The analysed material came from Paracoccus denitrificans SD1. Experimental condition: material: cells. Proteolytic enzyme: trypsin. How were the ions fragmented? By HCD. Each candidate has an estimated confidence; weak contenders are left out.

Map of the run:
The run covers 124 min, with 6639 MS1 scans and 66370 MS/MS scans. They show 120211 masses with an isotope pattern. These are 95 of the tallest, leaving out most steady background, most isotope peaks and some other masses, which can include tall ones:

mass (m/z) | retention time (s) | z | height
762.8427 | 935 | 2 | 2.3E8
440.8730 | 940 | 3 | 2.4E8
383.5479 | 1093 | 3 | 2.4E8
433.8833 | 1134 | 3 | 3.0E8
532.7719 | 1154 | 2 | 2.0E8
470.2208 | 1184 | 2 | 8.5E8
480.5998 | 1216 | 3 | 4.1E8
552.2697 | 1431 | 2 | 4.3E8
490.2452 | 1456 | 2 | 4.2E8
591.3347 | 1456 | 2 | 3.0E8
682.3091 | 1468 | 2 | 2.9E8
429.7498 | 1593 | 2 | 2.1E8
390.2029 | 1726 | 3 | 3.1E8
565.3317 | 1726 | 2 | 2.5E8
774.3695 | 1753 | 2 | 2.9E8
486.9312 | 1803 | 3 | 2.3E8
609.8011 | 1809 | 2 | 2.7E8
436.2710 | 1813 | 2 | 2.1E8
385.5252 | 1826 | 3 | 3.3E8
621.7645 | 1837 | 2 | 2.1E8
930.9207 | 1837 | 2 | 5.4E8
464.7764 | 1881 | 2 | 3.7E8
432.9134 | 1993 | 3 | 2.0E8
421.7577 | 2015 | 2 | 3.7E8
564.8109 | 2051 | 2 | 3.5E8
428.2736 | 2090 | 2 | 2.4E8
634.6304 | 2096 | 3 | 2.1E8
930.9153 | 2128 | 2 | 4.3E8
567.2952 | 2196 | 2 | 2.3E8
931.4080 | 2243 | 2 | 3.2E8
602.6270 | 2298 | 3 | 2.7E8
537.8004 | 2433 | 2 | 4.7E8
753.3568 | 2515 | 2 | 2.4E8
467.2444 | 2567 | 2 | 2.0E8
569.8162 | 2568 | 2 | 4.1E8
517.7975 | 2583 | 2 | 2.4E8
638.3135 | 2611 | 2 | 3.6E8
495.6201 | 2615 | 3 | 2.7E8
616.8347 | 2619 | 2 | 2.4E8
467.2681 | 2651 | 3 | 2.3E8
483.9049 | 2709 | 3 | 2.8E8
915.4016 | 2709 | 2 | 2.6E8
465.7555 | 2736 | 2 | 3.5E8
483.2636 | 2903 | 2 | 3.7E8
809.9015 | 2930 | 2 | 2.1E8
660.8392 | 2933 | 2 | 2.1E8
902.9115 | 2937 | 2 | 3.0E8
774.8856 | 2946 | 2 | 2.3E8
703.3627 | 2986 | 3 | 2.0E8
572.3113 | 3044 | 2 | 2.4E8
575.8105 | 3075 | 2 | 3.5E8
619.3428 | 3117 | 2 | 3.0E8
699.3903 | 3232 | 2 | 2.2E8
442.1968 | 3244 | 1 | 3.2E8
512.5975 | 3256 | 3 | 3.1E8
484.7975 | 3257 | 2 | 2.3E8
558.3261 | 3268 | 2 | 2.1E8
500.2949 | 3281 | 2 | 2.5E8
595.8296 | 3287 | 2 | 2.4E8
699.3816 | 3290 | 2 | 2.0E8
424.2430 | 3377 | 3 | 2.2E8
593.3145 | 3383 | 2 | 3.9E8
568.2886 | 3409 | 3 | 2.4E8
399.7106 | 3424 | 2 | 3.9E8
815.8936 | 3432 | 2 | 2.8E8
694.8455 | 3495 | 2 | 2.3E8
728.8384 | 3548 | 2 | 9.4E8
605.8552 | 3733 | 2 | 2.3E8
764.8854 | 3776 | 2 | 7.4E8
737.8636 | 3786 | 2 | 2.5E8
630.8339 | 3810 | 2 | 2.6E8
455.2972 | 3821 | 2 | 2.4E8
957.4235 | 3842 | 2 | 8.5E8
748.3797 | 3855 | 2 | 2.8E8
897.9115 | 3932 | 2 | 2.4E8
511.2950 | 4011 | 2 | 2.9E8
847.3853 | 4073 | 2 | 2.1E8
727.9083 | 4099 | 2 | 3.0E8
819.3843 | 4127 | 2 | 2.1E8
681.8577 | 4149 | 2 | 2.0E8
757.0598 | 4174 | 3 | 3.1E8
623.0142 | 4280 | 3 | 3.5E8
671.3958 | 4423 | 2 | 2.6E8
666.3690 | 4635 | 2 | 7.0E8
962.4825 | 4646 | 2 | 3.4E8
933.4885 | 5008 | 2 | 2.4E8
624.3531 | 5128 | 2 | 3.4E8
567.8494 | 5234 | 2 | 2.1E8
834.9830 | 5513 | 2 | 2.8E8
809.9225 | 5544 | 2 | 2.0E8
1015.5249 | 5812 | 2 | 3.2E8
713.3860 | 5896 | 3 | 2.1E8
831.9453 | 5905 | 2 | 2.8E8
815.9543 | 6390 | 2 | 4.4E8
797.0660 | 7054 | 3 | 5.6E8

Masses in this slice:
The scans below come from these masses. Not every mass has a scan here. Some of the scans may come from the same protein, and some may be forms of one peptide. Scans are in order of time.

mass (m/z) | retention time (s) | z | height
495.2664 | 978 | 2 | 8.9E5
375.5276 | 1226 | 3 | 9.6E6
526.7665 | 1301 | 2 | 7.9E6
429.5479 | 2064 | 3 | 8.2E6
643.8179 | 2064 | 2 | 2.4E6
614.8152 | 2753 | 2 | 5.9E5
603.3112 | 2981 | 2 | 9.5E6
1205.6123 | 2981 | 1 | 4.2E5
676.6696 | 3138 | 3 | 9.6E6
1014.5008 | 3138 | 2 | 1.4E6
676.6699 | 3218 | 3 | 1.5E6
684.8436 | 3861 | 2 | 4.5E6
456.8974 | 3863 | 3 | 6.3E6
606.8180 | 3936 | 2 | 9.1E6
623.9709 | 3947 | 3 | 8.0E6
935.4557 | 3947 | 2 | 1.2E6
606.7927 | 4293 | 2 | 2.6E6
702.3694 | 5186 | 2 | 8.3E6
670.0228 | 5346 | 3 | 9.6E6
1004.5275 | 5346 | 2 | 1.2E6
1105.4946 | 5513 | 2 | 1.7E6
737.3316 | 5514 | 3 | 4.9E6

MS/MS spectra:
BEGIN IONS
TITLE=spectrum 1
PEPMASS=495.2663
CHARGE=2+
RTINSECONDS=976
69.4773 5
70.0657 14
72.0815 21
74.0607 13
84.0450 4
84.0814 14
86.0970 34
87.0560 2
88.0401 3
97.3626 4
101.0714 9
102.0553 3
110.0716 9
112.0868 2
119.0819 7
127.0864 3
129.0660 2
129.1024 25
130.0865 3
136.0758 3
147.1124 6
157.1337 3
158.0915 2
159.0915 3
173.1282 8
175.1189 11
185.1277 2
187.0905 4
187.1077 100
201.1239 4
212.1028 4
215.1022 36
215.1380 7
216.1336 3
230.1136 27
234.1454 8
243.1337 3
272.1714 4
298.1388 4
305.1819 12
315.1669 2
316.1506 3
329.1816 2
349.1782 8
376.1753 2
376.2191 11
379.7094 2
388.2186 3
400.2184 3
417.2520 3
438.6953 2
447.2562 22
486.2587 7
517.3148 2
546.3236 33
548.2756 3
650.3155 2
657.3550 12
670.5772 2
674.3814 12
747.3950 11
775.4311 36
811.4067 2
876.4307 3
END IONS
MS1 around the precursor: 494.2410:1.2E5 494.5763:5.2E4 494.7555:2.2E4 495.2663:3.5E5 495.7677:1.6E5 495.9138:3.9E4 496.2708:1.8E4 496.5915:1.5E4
Candidate: DVTQVAAASK, probability 0.99
Fragment assignments: 72.08 imm V, 74.06 imm T, 84.05 imm Q-NH3, 84.08 imm K-NH3, 88.04 a1, 101.07 imm Q, 129.10 y1-H2O, 130.09 y1-NH3, 147.11 y1, 173.13 int VT-CO, 187.11 a2, 201.12 int VT, 212.10 int TQ-H2O, 215.10 b2, 216.13 y2-H2O, 230.11 int TQ, 234.15 y2, 298.14 b3-H2O, 305.18 y3, 316.15 b3, 329.18 y7-NH3++, 376.22 y4, 379.71 y8-NH3++, 388.22 y8++, 400.22 int TQVA, 447.26 y5, 486.26 precursor-H2O++, 546.32 y6, 657.36 y7-NH3, 674.38 y7, 775.43 y8

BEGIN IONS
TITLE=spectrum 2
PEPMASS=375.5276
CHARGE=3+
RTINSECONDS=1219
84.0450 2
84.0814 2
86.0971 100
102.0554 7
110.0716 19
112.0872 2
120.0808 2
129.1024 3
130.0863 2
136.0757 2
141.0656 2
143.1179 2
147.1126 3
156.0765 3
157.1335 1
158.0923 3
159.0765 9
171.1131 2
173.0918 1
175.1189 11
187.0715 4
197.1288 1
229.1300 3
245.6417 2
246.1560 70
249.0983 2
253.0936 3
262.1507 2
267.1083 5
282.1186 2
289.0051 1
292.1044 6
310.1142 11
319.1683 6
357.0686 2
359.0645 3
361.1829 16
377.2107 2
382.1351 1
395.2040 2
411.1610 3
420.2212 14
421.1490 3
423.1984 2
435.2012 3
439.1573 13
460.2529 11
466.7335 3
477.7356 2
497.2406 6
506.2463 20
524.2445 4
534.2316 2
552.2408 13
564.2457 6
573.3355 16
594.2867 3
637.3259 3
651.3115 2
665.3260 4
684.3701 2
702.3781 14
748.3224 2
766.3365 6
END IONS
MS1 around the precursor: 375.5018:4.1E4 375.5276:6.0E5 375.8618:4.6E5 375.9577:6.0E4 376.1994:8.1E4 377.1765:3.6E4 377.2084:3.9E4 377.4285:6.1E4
Candidate: LGDHEIVDAR, probability 0.99
Fragment assignments: 84.05 imm E-H2O, 86.10 imm L/I, 102.06 imm E, 110.07 imm H, 112.09 imm R-NH3, 143.12 a2, 158.09 y1-NH3, 159.08 int DA-CO, 171.11 b2, 175.12 y1, 187.07 int DA, 229.13 y2-NH3, 246.16 y2, 249.10 int HE-H2O, 253.09 int DH, 267.11 int HE, 310.11 int GDH, 361.18 y3, 382.14 int DHE, 395.20 a4, 420.22 y7++, 423.20 b4, 439.16 int GDHE, 460.25 y4, 477.74 y8++, 497.24 y9-H2O++, 506.25 y9++, 524.24 a5, 534.23 b5-H2O, 552.24 b5, 573.34 y5, 637.33 a6, 665.33 b6, 684.37 y6-H2O, 702.38 y6

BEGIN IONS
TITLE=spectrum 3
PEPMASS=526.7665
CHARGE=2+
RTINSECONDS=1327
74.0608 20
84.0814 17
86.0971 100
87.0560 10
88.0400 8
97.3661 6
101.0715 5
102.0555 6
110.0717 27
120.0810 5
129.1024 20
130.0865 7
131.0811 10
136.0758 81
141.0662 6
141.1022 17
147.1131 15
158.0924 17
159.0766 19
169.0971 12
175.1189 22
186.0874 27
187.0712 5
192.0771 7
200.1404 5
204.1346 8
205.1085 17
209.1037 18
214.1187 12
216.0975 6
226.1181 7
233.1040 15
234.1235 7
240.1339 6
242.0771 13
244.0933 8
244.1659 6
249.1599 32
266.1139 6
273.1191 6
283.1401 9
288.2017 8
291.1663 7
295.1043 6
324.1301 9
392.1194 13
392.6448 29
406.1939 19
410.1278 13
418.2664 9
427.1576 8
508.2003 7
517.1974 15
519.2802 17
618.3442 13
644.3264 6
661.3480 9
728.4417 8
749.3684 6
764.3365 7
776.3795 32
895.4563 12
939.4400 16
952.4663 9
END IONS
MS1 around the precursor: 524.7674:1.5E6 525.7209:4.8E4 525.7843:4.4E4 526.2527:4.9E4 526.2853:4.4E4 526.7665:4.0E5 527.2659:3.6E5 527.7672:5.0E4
Candidate: LYDQDGTLK, probability 0.99
Fragment assignments: 74.06 imm T, 84.08 imm K-NH3, 86.10 imm L/I, 88.04 imm D, 101.07 imm Q, 129.10 y1-H2O, 130.09 y1-NH3, 136.08 imm Y, 147.11 y1, 249.16 a2, 418.27 y4, 644.33 y6-NH3, 661.35 y6, 776.38 y7, 939.44 y8

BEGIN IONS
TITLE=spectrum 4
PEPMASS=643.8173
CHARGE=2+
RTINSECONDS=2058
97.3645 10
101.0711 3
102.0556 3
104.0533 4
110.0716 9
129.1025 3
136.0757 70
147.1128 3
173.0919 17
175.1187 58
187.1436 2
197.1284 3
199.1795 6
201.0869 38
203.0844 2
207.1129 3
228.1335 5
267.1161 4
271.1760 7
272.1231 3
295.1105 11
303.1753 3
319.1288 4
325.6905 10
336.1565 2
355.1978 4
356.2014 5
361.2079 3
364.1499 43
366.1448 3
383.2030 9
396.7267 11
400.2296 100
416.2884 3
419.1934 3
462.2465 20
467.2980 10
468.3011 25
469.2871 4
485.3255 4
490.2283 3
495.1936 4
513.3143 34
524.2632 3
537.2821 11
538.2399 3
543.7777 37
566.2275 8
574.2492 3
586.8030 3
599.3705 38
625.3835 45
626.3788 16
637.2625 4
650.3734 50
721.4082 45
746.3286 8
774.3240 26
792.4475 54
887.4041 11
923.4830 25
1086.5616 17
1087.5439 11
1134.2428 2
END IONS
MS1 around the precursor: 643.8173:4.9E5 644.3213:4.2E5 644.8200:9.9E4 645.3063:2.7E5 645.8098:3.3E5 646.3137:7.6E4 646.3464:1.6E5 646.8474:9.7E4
Candidate: AEYMAAHIPGAR, probability 0.99
Fragment assignments: 102.06 imm E, 104.05 imm M, 110.07 imm H, 136.08 imm Y, 173.09 a2, 175.12 y1, 201.09 b2, 203.08 int MA, 267.12 int YM-CO, 295.11 int YM, 303.18 y3, 325.69 y6++, 336.16 a3, 361.21 y7++, 364.15 b3, 366.14 int YMA, 383.20 y4-NH3, 396.73 y8++, 400.23 y4, 462.25 y9++, 495.19 b4, 513.31 y5, 543.78 y10++, 566.23 b5, 637.26 b6, 650.37 y6, 721.41 y7, 746.33 a7, 774.32 b7, 792.45 y8, 887.40 b8, 923.48 y9

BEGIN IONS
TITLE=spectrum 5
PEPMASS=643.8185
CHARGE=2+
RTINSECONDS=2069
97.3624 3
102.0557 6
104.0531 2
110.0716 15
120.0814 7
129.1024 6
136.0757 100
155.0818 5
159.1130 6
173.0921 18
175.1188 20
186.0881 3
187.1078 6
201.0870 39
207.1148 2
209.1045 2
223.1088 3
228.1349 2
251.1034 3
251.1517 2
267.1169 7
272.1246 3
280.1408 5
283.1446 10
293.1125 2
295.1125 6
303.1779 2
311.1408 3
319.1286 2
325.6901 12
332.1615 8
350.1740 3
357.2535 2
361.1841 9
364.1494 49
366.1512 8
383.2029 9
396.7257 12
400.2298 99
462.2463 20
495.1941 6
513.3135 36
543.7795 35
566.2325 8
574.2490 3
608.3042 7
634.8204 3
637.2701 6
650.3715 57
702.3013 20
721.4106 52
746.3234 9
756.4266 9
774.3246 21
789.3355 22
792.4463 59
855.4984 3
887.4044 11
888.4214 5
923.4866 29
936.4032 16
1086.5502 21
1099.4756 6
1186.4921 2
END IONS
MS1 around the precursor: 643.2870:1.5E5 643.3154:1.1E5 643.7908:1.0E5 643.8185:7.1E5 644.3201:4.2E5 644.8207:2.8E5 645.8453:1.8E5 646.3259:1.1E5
The same precursor as scan 4 and at about the same time. Shared peaks include that scan's y6, y6++, y7, y8, y8++, y9, y9++ and y10++.
Candidate: AEYMAAHIPGAR, probability 0.99
Fragment assignments: 102.06 imm E, 104.05 imm M, 110.07 imm H, 136.08 imm Y, 155.08 int PG, 173.09 a2, 175.12 y1, 201.09 b2, 209.10 int AH, 251.15 int HI, 267.12 int YM-CO, 280.14 int AAH, 293.11 int EY, 295.11 int YM, 303.18 y3, 325.69 y6++, 364.15 b3, 383.20 y4-NH3, 396.73 y8++, 400.23 y4, 462.25 y9++, 495.19 b4, 513.31 y5, 543.78 y10++, 566.23 b5, 608.30 y11++, 634.82 precursor-H2O++, 637.27 b6, 650.37 y6, 721.41 y7, 746.32 a7, 774.32 b7, 792.45 y8, 887.40 b8, 923.49 y9, 1086.55 y10

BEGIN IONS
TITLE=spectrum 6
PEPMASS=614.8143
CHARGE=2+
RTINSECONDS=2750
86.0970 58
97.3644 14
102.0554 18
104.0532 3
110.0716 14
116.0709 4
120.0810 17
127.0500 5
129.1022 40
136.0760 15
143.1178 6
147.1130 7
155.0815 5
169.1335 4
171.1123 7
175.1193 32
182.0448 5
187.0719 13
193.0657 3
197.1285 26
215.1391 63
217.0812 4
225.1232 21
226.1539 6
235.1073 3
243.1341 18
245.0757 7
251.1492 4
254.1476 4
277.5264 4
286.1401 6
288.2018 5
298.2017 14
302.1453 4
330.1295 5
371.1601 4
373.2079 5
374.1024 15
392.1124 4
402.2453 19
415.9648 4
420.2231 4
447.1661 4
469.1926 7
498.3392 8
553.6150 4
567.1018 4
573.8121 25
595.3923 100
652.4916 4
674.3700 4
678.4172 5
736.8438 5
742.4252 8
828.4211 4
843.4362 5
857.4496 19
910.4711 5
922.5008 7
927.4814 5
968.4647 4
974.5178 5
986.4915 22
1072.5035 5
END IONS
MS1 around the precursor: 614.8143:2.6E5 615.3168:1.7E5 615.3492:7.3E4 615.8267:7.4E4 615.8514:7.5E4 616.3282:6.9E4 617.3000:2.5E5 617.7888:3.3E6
Candidate: EIEDM(+15.99)PPILR, probability 0.99
Fragment assignments: 86.10 imm L/I, 102.06 a1, 104.05 imm M, 175.12 y1, 215.14 a2, 217.08 int ED-CO, 225.12 b2-H2O, 243.13 b2, 245.08 int ED, 288.20 y2, 298.20 y5++, 374.10 int EDM(+15.99)-H2O, 392.11 int EDM(+15.99), 420.22 y7-H2O++, 469.19 b4-H2O, 498.34 y4, 595.39 y5, 742.43 y6, 857.45 y7, 922.50 y8-CH4SO, 986.49 y8

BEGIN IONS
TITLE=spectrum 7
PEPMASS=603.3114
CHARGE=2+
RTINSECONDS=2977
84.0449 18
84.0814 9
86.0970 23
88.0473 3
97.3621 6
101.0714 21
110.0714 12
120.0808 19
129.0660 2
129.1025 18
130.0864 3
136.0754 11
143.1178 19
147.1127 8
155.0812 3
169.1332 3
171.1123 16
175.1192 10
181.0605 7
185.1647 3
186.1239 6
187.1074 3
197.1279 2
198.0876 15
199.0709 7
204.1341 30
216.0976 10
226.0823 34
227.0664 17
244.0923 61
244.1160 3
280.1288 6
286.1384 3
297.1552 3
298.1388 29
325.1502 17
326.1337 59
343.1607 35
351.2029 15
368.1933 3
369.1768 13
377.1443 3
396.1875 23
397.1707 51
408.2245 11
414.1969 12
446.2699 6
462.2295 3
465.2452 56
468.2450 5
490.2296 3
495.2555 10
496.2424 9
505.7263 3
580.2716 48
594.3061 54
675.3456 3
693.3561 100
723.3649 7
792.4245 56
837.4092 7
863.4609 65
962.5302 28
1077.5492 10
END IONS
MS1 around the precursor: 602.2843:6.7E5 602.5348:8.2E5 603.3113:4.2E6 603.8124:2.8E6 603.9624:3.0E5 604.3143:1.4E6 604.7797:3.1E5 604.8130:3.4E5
Candidate: QDVAVLDGGFGK, probability 0.99
Fragment assignments: 84.04 imm Q-NH3, 84.08 imm K-NH3, 86.10 imm L/I, 101.07 a1, 120.08 imm F, 129.10 y1-H2O, 130.09 y1-NH3, 143.12 int VA-CO, 147.11 y1, 171.11 int VA, 186.12 y2-H2O, 187.11 y2-NH3, 204.13 y2, 216.10 a2, 226.08 b2-H2O, 227.07 b2-NH3, 244.09 b2, 286.14 int DVA, 325.15 b3-H2O, 326.13 b3-NH3, 343.16 b3, 351.20 y3, 377.14 int DGGF, 396.19 b4-H2O, 397.17 b4-NH3, 408.22 y4, 414.20 b4, 465.25 y5, 495.26 b5-H2O, 496.24 b5-NH3, 580.27 y6, 594.31 precursor-H2O++, 675.35 y7-H2O, 693.36 y7, 723.36 b7-H2O, 792.42 y8, 837.41 b9-H2O, 863.46 y9, 962.53 y10, 1077.55 y11

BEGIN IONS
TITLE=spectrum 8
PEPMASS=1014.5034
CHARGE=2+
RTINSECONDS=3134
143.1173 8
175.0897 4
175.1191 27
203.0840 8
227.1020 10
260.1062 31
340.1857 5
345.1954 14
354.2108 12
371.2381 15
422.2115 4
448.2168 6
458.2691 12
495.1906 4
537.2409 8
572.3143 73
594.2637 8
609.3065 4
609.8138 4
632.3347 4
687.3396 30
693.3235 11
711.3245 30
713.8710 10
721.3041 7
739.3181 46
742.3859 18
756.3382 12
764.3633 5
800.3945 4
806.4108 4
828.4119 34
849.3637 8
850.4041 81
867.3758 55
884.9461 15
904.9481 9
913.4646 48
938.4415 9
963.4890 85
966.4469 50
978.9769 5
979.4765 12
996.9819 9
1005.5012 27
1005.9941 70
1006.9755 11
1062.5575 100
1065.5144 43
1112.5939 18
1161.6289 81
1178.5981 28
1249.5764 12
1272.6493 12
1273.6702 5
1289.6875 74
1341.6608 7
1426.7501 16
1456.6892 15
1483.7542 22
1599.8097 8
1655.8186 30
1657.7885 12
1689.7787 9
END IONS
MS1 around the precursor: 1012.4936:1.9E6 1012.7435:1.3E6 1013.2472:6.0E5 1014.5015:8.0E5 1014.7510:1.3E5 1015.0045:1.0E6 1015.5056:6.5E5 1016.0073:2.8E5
Candidate: AMGIGDGHQVVIYDNSPVR, probability 0.99
Fragment assignments: 175.09 a2, 175.12 y1, 203.08 b2, 260.11 b3, 354.21 y3-NH3, 371.24 y3, 422.21 int GHQV, 458.27 y4, 572.31 y5, 687.34 y6, 711.32 a8, 713.87 y12++, 721.30 b8-H2O, 739.32 b8, 742.39 y13++, 828.41 y15++, 849.36 b9-H2O, 850.40 y7, 867.38 b9, 884.95 y16++, 904.95 y17-NH3++, 913.46 y17++, 963.49 y8, 966.45 b10, 978.98 y18++, 1005.50 precursor-H2O++, 1005.99 precursor-NH3++, 1062.56 y9, 1065.51 b11, 1161.63 y10, 1178.60 b12, 1272.65 y11-NH3, 1289.69 y11, 1341.66 b13, 1426.75 y12, 1456.69 b14, 1483.75 y13, 1655.82 y15

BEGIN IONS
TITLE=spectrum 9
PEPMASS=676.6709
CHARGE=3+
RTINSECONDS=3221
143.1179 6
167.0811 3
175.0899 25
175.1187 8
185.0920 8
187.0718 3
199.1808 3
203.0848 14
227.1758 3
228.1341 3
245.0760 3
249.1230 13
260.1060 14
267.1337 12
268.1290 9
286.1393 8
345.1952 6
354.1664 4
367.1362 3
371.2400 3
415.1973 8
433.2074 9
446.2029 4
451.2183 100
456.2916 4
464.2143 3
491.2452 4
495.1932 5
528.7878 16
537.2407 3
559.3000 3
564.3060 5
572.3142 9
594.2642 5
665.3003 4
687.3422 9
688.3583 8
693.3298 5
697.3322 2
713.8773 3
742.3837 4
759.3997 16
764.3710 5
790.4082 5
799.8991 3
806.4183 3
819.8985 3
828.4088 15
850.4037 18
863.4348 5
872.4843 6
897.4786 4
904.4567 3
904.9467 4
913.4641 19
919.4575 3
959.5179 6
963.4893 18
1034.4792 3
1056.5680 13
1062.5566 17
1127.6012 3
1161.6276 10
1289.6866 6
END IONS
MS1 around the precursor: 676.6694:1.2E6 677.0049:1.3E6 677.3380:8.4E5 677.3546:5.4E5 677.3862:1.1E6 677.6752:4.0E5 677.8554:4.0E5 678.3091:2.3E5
The same neutral mass as scan 8, in a different charge state. Shared peaks include that scan's y8, y9, y10, y11, y12++, y13++, y15++ and y17++.
Candidate: AMGIGDGHQVVIYDNSPVR, probability 0.99
Fragment assignments: 175.09 a2, 175.12 y1, 203.08 b2, 228.13 int GIG, 260.11 b3, 286.14 int IGD, 367.14 int GDGH, 371.24 y3, 572.31 y5, 687.34 y6, 713.88 y12++, 742.38 y13++, 799.90 y14++, 819.90 y15-NH3++, 828.41 y15++, 850.40 y7, 904.46 y17-H2O++, 904.95 y17-NH3++, 913.46 y17++, 963.49 y8, 1062.56 y9, 1161.63 y10, 1289.69 y11
Likely co-fragmented peptide: EPAPSLAEEIAAR, charge 2, m/z 677.35; its peaks: 688.36 y6, 759.40 y7, 872.48 y8, 959.52 y9, 1056.57 y10, 1127.60 y11

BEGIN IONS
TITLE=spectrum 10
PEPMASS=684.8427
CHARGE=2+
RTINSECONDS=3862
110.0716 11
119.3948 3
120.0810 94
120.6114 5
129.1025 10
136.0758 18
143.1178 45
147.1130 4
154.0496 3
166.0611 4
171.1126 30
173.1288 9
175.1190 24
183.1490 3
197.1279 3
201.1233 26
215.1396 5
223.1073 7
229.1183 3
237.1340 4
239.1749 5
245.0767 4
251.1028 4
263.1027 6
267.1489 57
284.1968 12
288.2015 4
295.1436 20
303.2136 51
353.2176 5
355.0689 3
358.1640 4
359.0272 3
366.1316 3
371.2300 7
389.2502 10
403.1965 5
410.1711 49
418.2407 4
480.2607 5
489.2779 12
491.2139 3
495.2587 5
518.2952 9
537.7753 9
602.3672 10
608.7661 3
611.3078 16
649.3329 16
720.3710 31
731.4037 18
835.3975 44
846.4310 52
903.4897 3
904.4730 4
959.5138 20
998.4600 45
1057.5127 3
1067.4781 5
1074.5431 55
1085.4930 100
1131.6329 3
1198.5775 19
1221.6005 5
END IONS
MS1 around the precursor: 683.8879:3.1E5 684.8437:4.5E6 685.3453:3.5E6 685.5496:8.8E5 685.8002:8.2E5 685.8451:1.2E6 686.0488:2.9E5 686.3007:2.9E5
Candidate: FFDIDEIADKR, probability 0.99
Fragment assignments: 120.08 imm F, 175.12 y1, 201.12 int DI-CO, 229.12 int DI, 245.08 int DE, 263.10 int FD, 267.15 a2, 295.14 b2, 303.21 y2, 410.17 b3, 418.24 y3, 480.26 y8++, 489.28 y4, 491.21 int FDID, 537.78 y9++, 602.37 y5, 611.31 y10++, 731.40 y6, 846.43 y7, 959.51 y8, 1057.51 y9-NH3, 1074.54 y9, 1221.60 y10
Likely co-fragmented peptide: GIISYDAMETIR, charge 2, m/z 684.84; its peaks: 171.11 b2, 284.20 b3, 288.20 y2, 371.23 b4, 389.25 y3, 518.30 y4, 649.33 y5, 720.37 y6, 835.40 y7, 998.46 y8, 1085.49 y9, 1198.58 y10

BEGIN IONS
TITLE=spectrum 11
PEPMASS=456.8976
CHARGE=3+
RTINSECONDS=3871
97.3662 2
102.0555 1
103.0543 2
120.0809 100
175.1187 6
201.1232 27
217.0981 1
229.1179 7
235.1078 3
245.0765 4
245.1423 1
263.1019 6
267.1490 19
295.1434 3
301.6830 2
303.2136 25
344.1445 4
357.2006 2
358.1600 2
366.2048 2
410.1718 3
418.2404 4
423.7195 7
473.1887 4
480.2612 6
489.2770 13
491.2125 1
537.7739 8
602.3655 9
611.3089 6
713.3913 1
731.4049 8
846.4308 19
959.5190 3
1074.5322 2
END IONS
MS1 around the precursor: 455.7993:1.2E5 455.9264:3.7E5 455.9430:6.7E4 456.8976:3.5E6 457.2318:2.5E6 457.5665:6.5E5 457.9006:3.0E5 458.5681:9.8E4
Same neutral mass as scan 10, in a different charge state and at about the same time. Recurring here: scan 10's y5, y6, y7, y8, y8++, y9, y9++ and y10++.
Candidate: FFDIDEIADKR, probability 0.99
Fragment assignments: 102.06 imm E, 120.08 imm F, 175.12 y1, 201.12 int DI-CO, 229.12 int DI, 235.11 int FD-CO, 245.08 int DE, 245.14 y4++, 263.10 int FD, 267.15 a2, 295.14 b2, 301.68 y5++, 303.21 y2, 344.14 int DID, 357.20 y6-H2O++, 358.16 int IDE, 366.20 y6++, 410.17 b3, 418.24 y3, 423.72 y7++, 473.19 int DIDE, 480.26 y8++, 489.28 y4, 491.21 int FDID, 537.77 y9++, 602.37 y5, 611.31 y10++, 713.39 y6-H2O, 731.40 y6, 846.43 y7, 959.52 y8, 1074.53 y9

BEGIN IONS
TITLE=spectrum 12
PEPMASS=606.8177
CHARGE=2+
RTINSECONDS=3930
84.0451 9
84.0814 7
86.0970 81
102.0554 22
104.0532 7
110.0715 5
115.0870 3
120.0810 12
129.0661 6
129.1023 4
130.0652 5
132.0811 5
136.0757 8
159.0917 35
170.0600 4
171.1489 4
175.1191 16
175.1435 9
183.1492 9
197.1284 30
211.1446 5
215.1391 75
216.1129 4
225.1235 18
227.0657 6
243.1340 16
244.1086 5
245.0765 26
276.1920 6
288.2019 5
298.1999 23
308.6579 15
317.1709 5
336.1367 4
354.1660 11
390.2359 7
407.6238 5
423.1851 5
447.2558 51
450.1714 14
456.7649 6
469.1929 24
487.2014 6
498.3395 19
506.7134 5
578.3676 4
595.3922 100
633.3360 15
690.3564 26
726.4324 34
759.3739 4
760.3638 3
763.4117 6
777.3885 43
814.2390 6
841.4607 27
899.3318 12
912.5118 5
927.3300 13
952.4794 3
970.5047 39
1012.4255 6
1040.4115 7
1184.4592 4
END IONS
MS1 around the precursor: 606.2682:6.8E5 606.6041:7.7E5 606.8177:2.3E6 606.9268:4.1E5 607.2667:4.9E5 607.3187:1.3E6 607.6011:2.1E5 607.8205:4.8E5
Compared with scan 6, the neutral mass is about 15.99 Da lighter. Recurring here: scan 6's b2, y1, y2, y4, y5 and y5++. Shifted by that mass: scan 6's y6 to 726.43, y7 to 841.46, y8 to 970.50.
Candidate: EIEDMPPILR, probability 0.99
Fragment assignments: 84.05 imm E-H2O, 86.10 imm L/I, 102.06 a1, 104.05 imm M, 175.12 y1, 183.15 int PI-CO, 211.14 int PI, 215.14 a2, 225.12 b2-H2O, 227.07 int ED-H2O, 243.13 b2, 245.08 int ED, 288.20 y2, 298.20 y5++, 354.17 b3-H2O, 469.19 b4-H2O, 487.20 b4, 498.34 y4, 578.37 y5-NH3, 595.39 y5, 726.43 y6, 841.46 y7, 970.50 y8

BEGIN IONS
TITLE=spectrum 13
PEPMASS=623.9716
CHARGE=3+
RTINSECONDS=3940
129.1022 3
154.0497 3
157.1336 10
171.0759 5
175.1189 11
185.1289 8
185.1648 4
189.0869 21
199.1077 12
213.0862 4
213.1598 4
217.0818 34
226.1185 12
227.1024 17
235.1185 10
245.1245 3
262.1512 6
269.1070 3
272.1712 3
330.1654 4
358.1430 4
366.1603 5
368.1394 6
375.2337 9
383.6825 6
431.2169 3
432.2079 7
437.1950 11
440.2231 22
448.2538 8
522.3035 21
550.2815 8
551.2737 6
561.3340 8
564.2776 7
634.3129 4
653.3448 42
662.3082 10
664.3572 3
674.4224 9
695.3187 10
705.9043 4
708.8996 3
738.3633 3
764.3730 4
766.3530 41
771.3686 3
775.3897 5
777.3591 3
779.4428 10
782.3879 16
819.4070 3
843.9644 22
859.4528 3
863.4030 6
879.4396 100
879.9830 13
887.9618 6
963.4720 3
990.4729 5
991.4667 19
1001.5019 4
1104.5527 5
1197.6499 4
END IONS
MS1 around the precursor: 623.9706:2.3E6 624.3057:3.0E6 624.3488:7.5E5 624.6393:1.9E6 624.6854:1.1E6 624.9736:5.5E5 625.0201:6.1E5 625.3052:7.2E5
Candidate: SELPHMAPQPEMFISR, probability 0.99
Fragment assignments: 175.12 y1, 189.09 a2, 199.11 int PE-CO, 217.08 b2, 226.12 int PQ, 227.10 int PE, 235.12 int PH, 245.12 y2-NH3, 262.15 y2, 269.11 int HM, 330.17 b3, 358.14 int PEM, 366.16 int PHM, 375.23 y3, 383.68 b7++, 431.22 y7-H2O++, 432.21 b8++, 437.20 int PHMA, 440.22 y7++, 522.30 y4, 564.28 b5, 653.34 y5, 662.31 int PHMAPQ, 695.32 b6, 738.36 a7, 764.37 y6-H2O, 766.35 b7, 782.39 y6, 863.40 b8, 879.44 y7, 963.47 a9, 990.47 y8-NH3, 991.47 b9, 1104.55 y9
Likely co-fragmented peptide: LAEFGRPETPVLLATTR, charge 3, m/z 624.35; its peaks: 185.13 b2, 448.25 y4, 561.33 y5, 674.42 y6, 1001.50 b9

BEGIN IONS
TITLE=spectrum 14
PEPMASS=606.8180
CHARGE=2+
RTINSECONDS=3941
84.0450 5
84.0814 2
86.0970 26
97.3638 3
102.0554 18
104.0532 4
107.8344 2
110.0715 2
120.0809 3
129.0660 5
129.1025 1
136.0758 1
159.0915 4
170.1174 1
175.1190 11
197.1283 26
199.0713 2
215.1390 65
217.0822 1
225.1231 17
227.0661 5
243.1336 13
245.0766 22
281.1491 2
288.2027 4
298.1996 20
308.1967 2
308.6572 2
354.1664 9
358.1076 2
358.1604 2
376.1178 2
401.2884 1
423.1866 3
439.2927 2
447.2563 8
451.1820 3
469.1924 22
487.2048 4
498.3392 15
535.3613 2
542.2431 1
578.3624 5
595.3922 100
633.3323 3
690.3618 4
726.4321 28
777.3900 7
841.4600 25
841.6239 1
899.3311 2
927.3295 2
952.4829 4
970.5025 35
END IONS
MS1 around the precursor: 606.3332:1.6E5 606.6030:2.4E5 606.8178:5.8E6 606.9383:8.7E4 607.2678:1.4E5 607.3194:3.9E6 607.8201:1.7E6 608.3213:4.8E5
Same precursor as scan 12 and at about the same time. Recurring here: that scan's y1, y2, y4, y5, y5++, y6, y7 and y8.
Candidate: EIEDMPPILR, probability 0.99
Fragment assignments: 84.05 imm E-H2O, 86.10 imm L/I, 102.06 a1, 104.05 imm M, 175.12 y1, 215.14 a2, 217.08 int ED-CO, 225.12 b2-H2O, 227.07 int ED-H2O, 243.13 b2, 245.08 int ED, 288.20 y2, 298.20 y5++, 308.20 int PPI, 354.17 b3-H2O, 358.11 int EDM-H2O, 358.16 int IED, 376.12 int EDM, 401.29 y3, 469.19 b4-H2O, 487.20 b4, 498.34 y4, 578.36 y5-NH3, 595.39 y5, 726.43 y6, 841.46 y7, 952.48 y8-H2O, 970.50 y8

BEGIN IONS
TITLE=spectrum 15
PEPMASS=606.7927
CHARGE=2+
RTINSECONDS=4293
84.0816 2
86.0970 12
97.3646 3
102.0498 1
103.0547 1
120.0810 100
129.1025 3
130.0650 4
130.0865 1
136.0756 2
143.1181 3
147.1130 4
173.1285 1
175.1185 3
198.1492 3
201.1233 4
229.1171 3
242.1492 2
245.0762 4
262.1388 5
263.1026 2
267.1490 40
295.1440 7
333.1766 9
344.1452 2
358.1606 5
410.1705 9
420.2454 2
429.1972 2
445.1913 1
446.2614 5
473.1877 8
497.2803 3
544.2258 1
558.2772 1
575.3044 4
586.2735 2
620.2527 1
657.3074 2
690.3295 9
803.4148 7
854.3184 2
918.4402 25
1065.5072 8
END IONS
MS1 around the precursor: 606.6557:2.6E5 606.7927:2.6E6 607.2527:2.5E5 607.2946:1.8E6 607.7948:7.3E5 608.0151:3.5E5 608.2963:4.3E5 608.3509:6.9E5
Relative to scan 10, this peptide measures about 156.10 Da lighter. Shared peaks include scan 10's b2 and b3. Shifted by that mass: scan 10's y2 to 147.11 (y1 here), y3 to 262.14 (y2 here), y4 to 333.18 (y3 here), y5 to 446.26 (y4 here), y6 to 575.30 (y5 here).
Candidate: FFDIDEIADK, probability 0.99
Fragment assignments: 84.08 imm K-NH3, 86.10 imm L/I, 120.08 imm F, 129.10 y1-H2O, 130.09 y1-NH3, 147.11 y1, 201.12 int DI-CO, 229.12 int DI, 245.08 int DE, 262.14 y2, 263.10 int FD, 267.15 a2, 295.14 b2, 333.18 y3, 344.15 int DID, 358.16 int IDE, 410.17 b3, 429.20 int DEIA, 446.26 y4, 473.19 int DIDE, 558.28 y5-NH3, 575.30 y5, 690.33 y6, 803.41 y7, 918.44 y8, 1065.51 y9

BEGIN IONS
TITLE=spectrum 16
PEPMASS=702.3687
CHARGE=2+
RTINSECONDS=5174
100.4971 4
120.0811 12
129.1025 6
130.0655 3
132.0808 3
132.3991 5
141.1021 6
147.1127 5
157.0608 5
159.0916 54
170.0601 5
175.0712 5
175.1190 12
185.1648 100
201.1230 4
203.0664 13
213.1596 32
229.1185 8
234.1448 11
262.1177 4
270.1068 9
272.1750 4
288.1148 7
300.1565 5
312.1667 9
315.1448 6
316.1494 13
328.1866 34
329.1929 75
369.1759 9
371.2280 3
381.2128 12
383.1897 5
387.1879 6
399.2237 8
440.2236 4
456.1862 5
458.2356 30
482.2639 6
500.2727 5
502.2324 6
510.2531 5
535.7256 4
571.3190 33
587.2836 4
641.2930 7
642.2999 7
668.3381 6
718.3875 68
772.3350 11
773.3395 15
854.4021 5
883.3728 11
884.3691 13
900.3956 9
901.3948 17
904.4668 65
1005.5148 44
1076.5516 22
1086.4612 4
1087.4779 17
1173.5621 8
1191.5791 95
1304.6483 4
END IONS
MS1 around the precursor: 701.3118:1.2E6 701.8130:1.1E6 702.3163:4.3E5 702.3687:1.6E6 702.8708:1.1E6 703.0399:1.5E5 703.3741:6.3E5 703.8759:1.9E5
Candidate: VIDATWFLEPGR, probability 0.99
Fragment assignments: 120.08 imm F, 159.09 imm W, 175.12 y1, 185.16 a2, 201.12 int ID-CO, 213.16 b2, 229.12 int ID, 300.16 int IDA, 312.17 y3-NH3, 328.19 b3, 329.19 y3, 371.23 a4, 381.21 b4-H2O, 399.22 b4, 440.22 y4-H2O, 458.24 y4, 482.26 b5-H2O, 500.27 b5, 571.32 y5, 587.28 y10-H2O++, 668.34 b6-H2O, 718.39 y6, 904.47 y7, 1005.51 y8, 1076.55 y9, 1173.56 y10-H2O, 1191.58 y10
Likely co-fragmented peptide: SDLWQMMEFSK, charge 2, m/z 701.31; its peaks: 147.11 y1, 203.07 b2, 234.14 y2, 316.15 b3, 502.23 b4, 510.25 y4, 641.29 y5, 772.34 y6, 900.40 y7

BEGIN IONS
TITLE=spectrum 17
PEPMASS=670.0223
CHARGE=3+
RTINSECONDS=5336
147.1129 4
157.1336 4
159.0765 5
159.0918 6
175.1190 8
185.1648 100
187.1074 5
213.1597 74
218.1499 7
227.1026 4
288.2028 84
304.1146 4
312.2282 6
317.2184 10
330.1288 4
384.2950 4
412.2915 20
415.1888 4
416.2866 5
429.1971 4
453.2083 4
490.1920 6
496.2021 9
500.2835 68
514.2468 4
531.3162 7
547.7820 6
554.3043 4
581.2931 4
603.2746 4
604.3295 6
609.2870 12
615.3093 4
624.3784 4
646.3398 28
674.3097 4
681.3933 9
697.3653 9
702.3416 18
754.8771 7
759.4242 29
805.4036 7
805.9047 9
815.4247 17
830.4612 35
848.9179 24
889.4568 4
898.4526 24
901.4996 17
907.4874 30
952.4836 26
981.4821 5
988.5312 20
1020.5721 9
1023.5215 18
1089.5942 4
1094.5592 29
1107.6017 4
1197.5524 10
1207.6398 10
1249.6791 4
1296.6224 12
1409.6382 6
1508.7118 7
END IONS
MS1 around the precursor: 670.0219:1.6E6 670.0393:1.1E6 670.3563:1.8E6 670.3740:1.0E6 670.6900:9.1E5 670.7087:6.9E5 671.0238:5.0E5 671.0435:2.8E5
Candidate: VLVSTDWLAAHLSDPDLR, probability 0.99
Fragment assignments: 159.09 imm W, 175.12 y1, 185.16 a2, 187.11 int VS, 213.16 b2, 288.20 y2, 304.11 int STD, 312.23 b3, 453.21 int HLSD, 490.19 int STDW, 500.28 y4, 547.78 y10++, 604.33 y11++, 615.31 y5, 702.34 y6, 805.40 y14++, 805.90 y14++ 13C, 815.42 y7, 848.92 y15++, 898.45 y16++, 952.48 y8, 1023.52 y9, 1094.56 y10, 1207.64 y11
Likely co-fragmented peptide: KLGLPDGPELSAAIDDVVAK, charge 3, m/z 670.04; its peaks: 147.11 y1, 218.15 y2, 317.22 y3, 412.29 b4, 416.29 y4, 531.32 y5, 646.34 y6, 681.39 b7, 759.42 y7, 830.46 y8, 901.50 y9, 907.49 b9, 988.53 y10, 1020.57 b10, 1107.60 b11, 1249.68 b13

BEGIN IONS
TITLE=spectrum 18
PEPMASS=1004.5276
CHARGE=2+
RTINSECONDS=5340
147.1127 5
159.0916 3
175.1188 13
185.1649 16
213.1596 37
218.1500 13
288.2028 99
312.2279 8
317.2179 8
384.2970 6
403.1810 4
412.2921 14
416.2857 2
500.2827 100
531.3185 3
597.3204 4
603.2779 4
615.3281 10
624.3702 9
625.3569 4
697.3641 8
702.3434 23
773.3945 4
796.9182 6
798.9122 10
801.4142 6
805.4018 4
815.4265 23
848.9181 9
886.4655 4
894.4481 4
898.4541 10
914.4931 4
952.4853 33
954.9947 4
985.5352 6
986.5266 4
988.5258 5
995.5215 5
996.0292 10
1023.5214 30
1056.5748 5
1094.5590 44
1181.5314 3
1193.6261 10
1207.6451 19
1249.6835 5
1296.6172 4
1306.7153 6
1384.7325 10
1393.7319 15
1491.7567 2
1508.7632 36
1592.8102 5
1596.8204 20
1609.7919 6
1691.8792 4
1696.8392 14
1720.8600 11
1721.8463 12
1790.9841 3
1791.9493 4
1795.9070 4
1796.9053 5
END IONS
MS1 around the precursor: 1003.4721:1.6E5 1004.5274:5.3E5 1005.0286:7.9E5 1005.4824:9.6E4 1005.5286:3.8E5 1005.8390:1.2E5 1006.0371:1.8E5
Same neutral mass as scan 17, at another charge and at about the same time. Recurring here: that scan's y7, y8, y9, y10, y11, y14++, y15++ and y16++.
Candidate: VLVSTDWLAAHLSDPDLR, probability 0.99
Fragment assignments: 159.09 imm W, 175.12 y1, 185.16 a2, 213.16 b2, 288.20 y2, 312.23 b3, 403.18 int VSTD, 500.28 y4, 597.32 b11++, 702.34 y6, 801.41 b7, 805.40 y14++, 815.43 y7, 848.92 y15++, 898.45 y16++, 914.49 b8, 952.49 y8, 954.99 y17++, 985.54 b9, 995.52 precursor-H2O++, 996.03 precursor-H2O++ 13C, 1023.52 y9, 1056.57 b10, 1094.56 y10, 1193.63 b11, 1207.65 y11, 1306.72 b12, 1508.76 b14, 1609.79 y14, 1696.84 y15, 1720.86 b16, 1795.91 y16, 1796.91 y16 13C
Likely co-fragmented peptide: KLGLPDGPELSAAIDDVVAK, charge 2, m/z 1004.56; its peaks: 147.11 y1, 218.15 y2, 317.22 y3, 412.29 b4, 416.29 y4, 624.37 b6, 988.53 y10, 1249.68 b13, 1384.73 y14, 1592.81 b16, 1596.82 y16, 1691.88 b17

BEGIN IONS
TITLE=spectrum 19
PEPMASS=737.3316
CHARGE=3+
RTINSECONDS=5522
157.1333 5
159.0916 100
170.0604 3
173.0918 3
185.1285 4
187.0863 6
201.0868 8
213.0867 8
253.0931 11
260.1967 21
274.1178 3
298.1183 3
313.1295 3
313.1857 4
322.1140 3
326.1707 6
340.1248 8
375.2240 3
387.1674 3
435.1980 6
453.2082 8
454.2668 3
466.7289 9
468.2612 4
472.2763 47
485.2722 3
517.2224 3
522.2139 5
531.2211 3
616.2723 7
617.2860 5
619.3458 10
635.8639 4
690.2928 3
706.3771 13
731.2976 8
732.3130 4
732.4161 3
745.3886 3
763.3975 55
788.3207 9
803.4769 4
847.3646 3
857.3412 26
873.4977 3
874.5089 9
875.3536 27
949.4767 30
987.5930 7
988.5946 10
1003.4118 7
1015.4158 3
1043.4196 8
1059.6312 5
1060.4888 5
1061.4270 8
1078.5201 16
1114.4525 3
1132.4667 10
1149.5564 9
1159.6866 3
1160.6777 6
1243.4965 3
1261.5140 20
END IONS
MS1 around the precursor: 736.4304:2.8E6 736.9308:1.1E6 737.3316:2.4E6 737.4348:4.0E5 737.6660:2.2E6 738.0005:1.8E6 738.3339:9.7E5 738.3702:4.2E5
Candidate: DHSLYDGSWAEWGSFPDLK, probability 0.99
Fragment assignments: 159.09 imm W, 173.09 int AE-CO, 201.09 int AE, 213.09 int PD, 253.09 b2, 260.20 y2, 274.12 int SW, 322.11 b3-H2O, 326.17 int PDL, 340.12 b3, 375.22 y3, 387.17 int WAE, 435.20 b4-H2O, 453.21 b4, 454.27 y4-H2O, 466.73 y8-NH3++, 472.28 y4, 522.21 b9-H2O++, 531.22 b9++, 616.27 b5, 619.35 y5, 706.38 y6, 731.30 b6, 745.39 y7-H2O, 763.40 y7, 788.32 b7, 857.34 b8-H2O, 875.35 b8, 949.48 y8, 1043.42 b9-H2O, 1061.43 b9, 1078.52 y9, 1114.45 b10-H2O, 1132.47 b10, 1149.56 y10, 1243.50 b11-H2O, 1261.51 b11

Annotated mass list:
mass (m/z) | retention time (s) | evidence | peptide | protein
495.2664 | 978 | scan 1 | DVTQVAAASK | 3-mercaptopyruvate sulfurtransferase (A1AZP9)
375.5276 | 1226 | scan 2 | LGDHEIVDAR | 3-mercaptopyruvate sulfurtransferase (A1AZP9)
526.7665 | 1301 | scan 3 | LYDQDGTLK | 3-mercaptopyruvate sulfurtransferase (A1AZP9)
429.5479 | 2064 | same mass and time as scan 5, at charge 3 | AEYMAAHIPGAR | 3-mercaptopyruvate sulfurtransferase (A1AZP9)
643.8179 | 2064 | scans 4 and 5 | AEYMAAHIPGAR | 3-mercaptopyruvate sulfurtransferase (A1AZP9)
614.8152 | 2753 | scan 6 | EIEDM(+15.99)PPILR | 3-mercaptopyruvate sulfurtransferase (A1AZP9)
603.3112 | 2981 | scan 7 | QDVAVLDGGFGK | 3-mercaptopyruvate sulfurtransferase (A1AZP9)
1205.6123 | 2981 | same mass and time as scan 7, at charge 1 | QDVAVLDGGFGK | 3-mercaptopyruvate sulfurtransferase (A1AZP9)
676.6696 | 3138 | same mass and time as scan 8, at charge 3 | AMGIGDGHQVVIYDNSPVR | 3-mercaptopyruvate sulfurtransferase (A1AZP9)
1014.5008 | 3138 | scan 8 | AMGIGDGHQVVIYDNSPVR | 3-mercaptopyruvate sulfurtransferase (A1AZP9)
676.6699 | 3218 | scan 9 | AMGIGDGHQVVIYDNSPVR | 3-mercaptopyruvate sulfurtransferase (A1AZP9)
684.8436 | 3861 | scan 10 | FFDIDEIADKR | 3-mercaptopyruvate sulfurtransferase (A1AZP9)
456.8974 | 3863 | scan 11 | FFDIDEIADKR | 3-mercaptopyruvate sulfurtransferase (A1AZP9)
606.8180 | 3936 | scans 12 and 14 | EIEDMPPILR | 3-mercaptopyruvate sulfurtransferase (A1AZP9)
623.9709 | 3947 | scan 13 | SELPHMAPQPEMFISR | 3-mercaptopyruvate sulfurtransferase (A1AZP9)
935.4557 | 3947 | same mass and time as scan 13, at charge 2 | SELPHMAPQPEMFISR | 3-mercaptopyruvate sulfurtransferase (A1AZP9)
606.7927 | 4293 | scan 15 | FFDIDEIADK | 3-mercaptopyruvate sulfurtransferase (A1AZP9)
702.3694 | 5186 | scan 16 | VIDATWFLEPGR | 3-mercaptopyruvate sulfurtransferase (A1AZP9)
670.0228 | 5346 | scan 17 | VLVSTDWLAAHLSDPDLR | 3-mercaptopyruvate sulfurtransferase (A1AZP9)
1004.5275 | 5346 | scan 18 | VLVSTDWLAAHLSDPDLR | 3-mercaptopyruvate sulfurtransferase (A1AZP9)
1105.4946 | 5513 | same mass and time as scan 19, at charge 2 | DHSLYDGSWAEWGSFPDLK | 3-mercaptopyruvate sulfurtransferase (A1AZP9)
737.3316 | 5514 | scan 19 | DHSLYDGSWAEWGSFPDLK | 3-mercaptopyruvate sulfurtransferase (A1AZP9)

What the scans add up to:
- Scans 1, 2, 3, 4, 5, 6, 7, 8, 9, 10, 11, 12, 13, 14, 15, 16, 17, 18 and 19: 13 peptides of 3-mercaptopyruvate sulfurtransferase (Pden_0631, A1AZP9). These scans cover residues 10-39, 43-81, 84-102, 117-128, 135-144, 159-178, 210-218 and 262-280 of its 286 residues.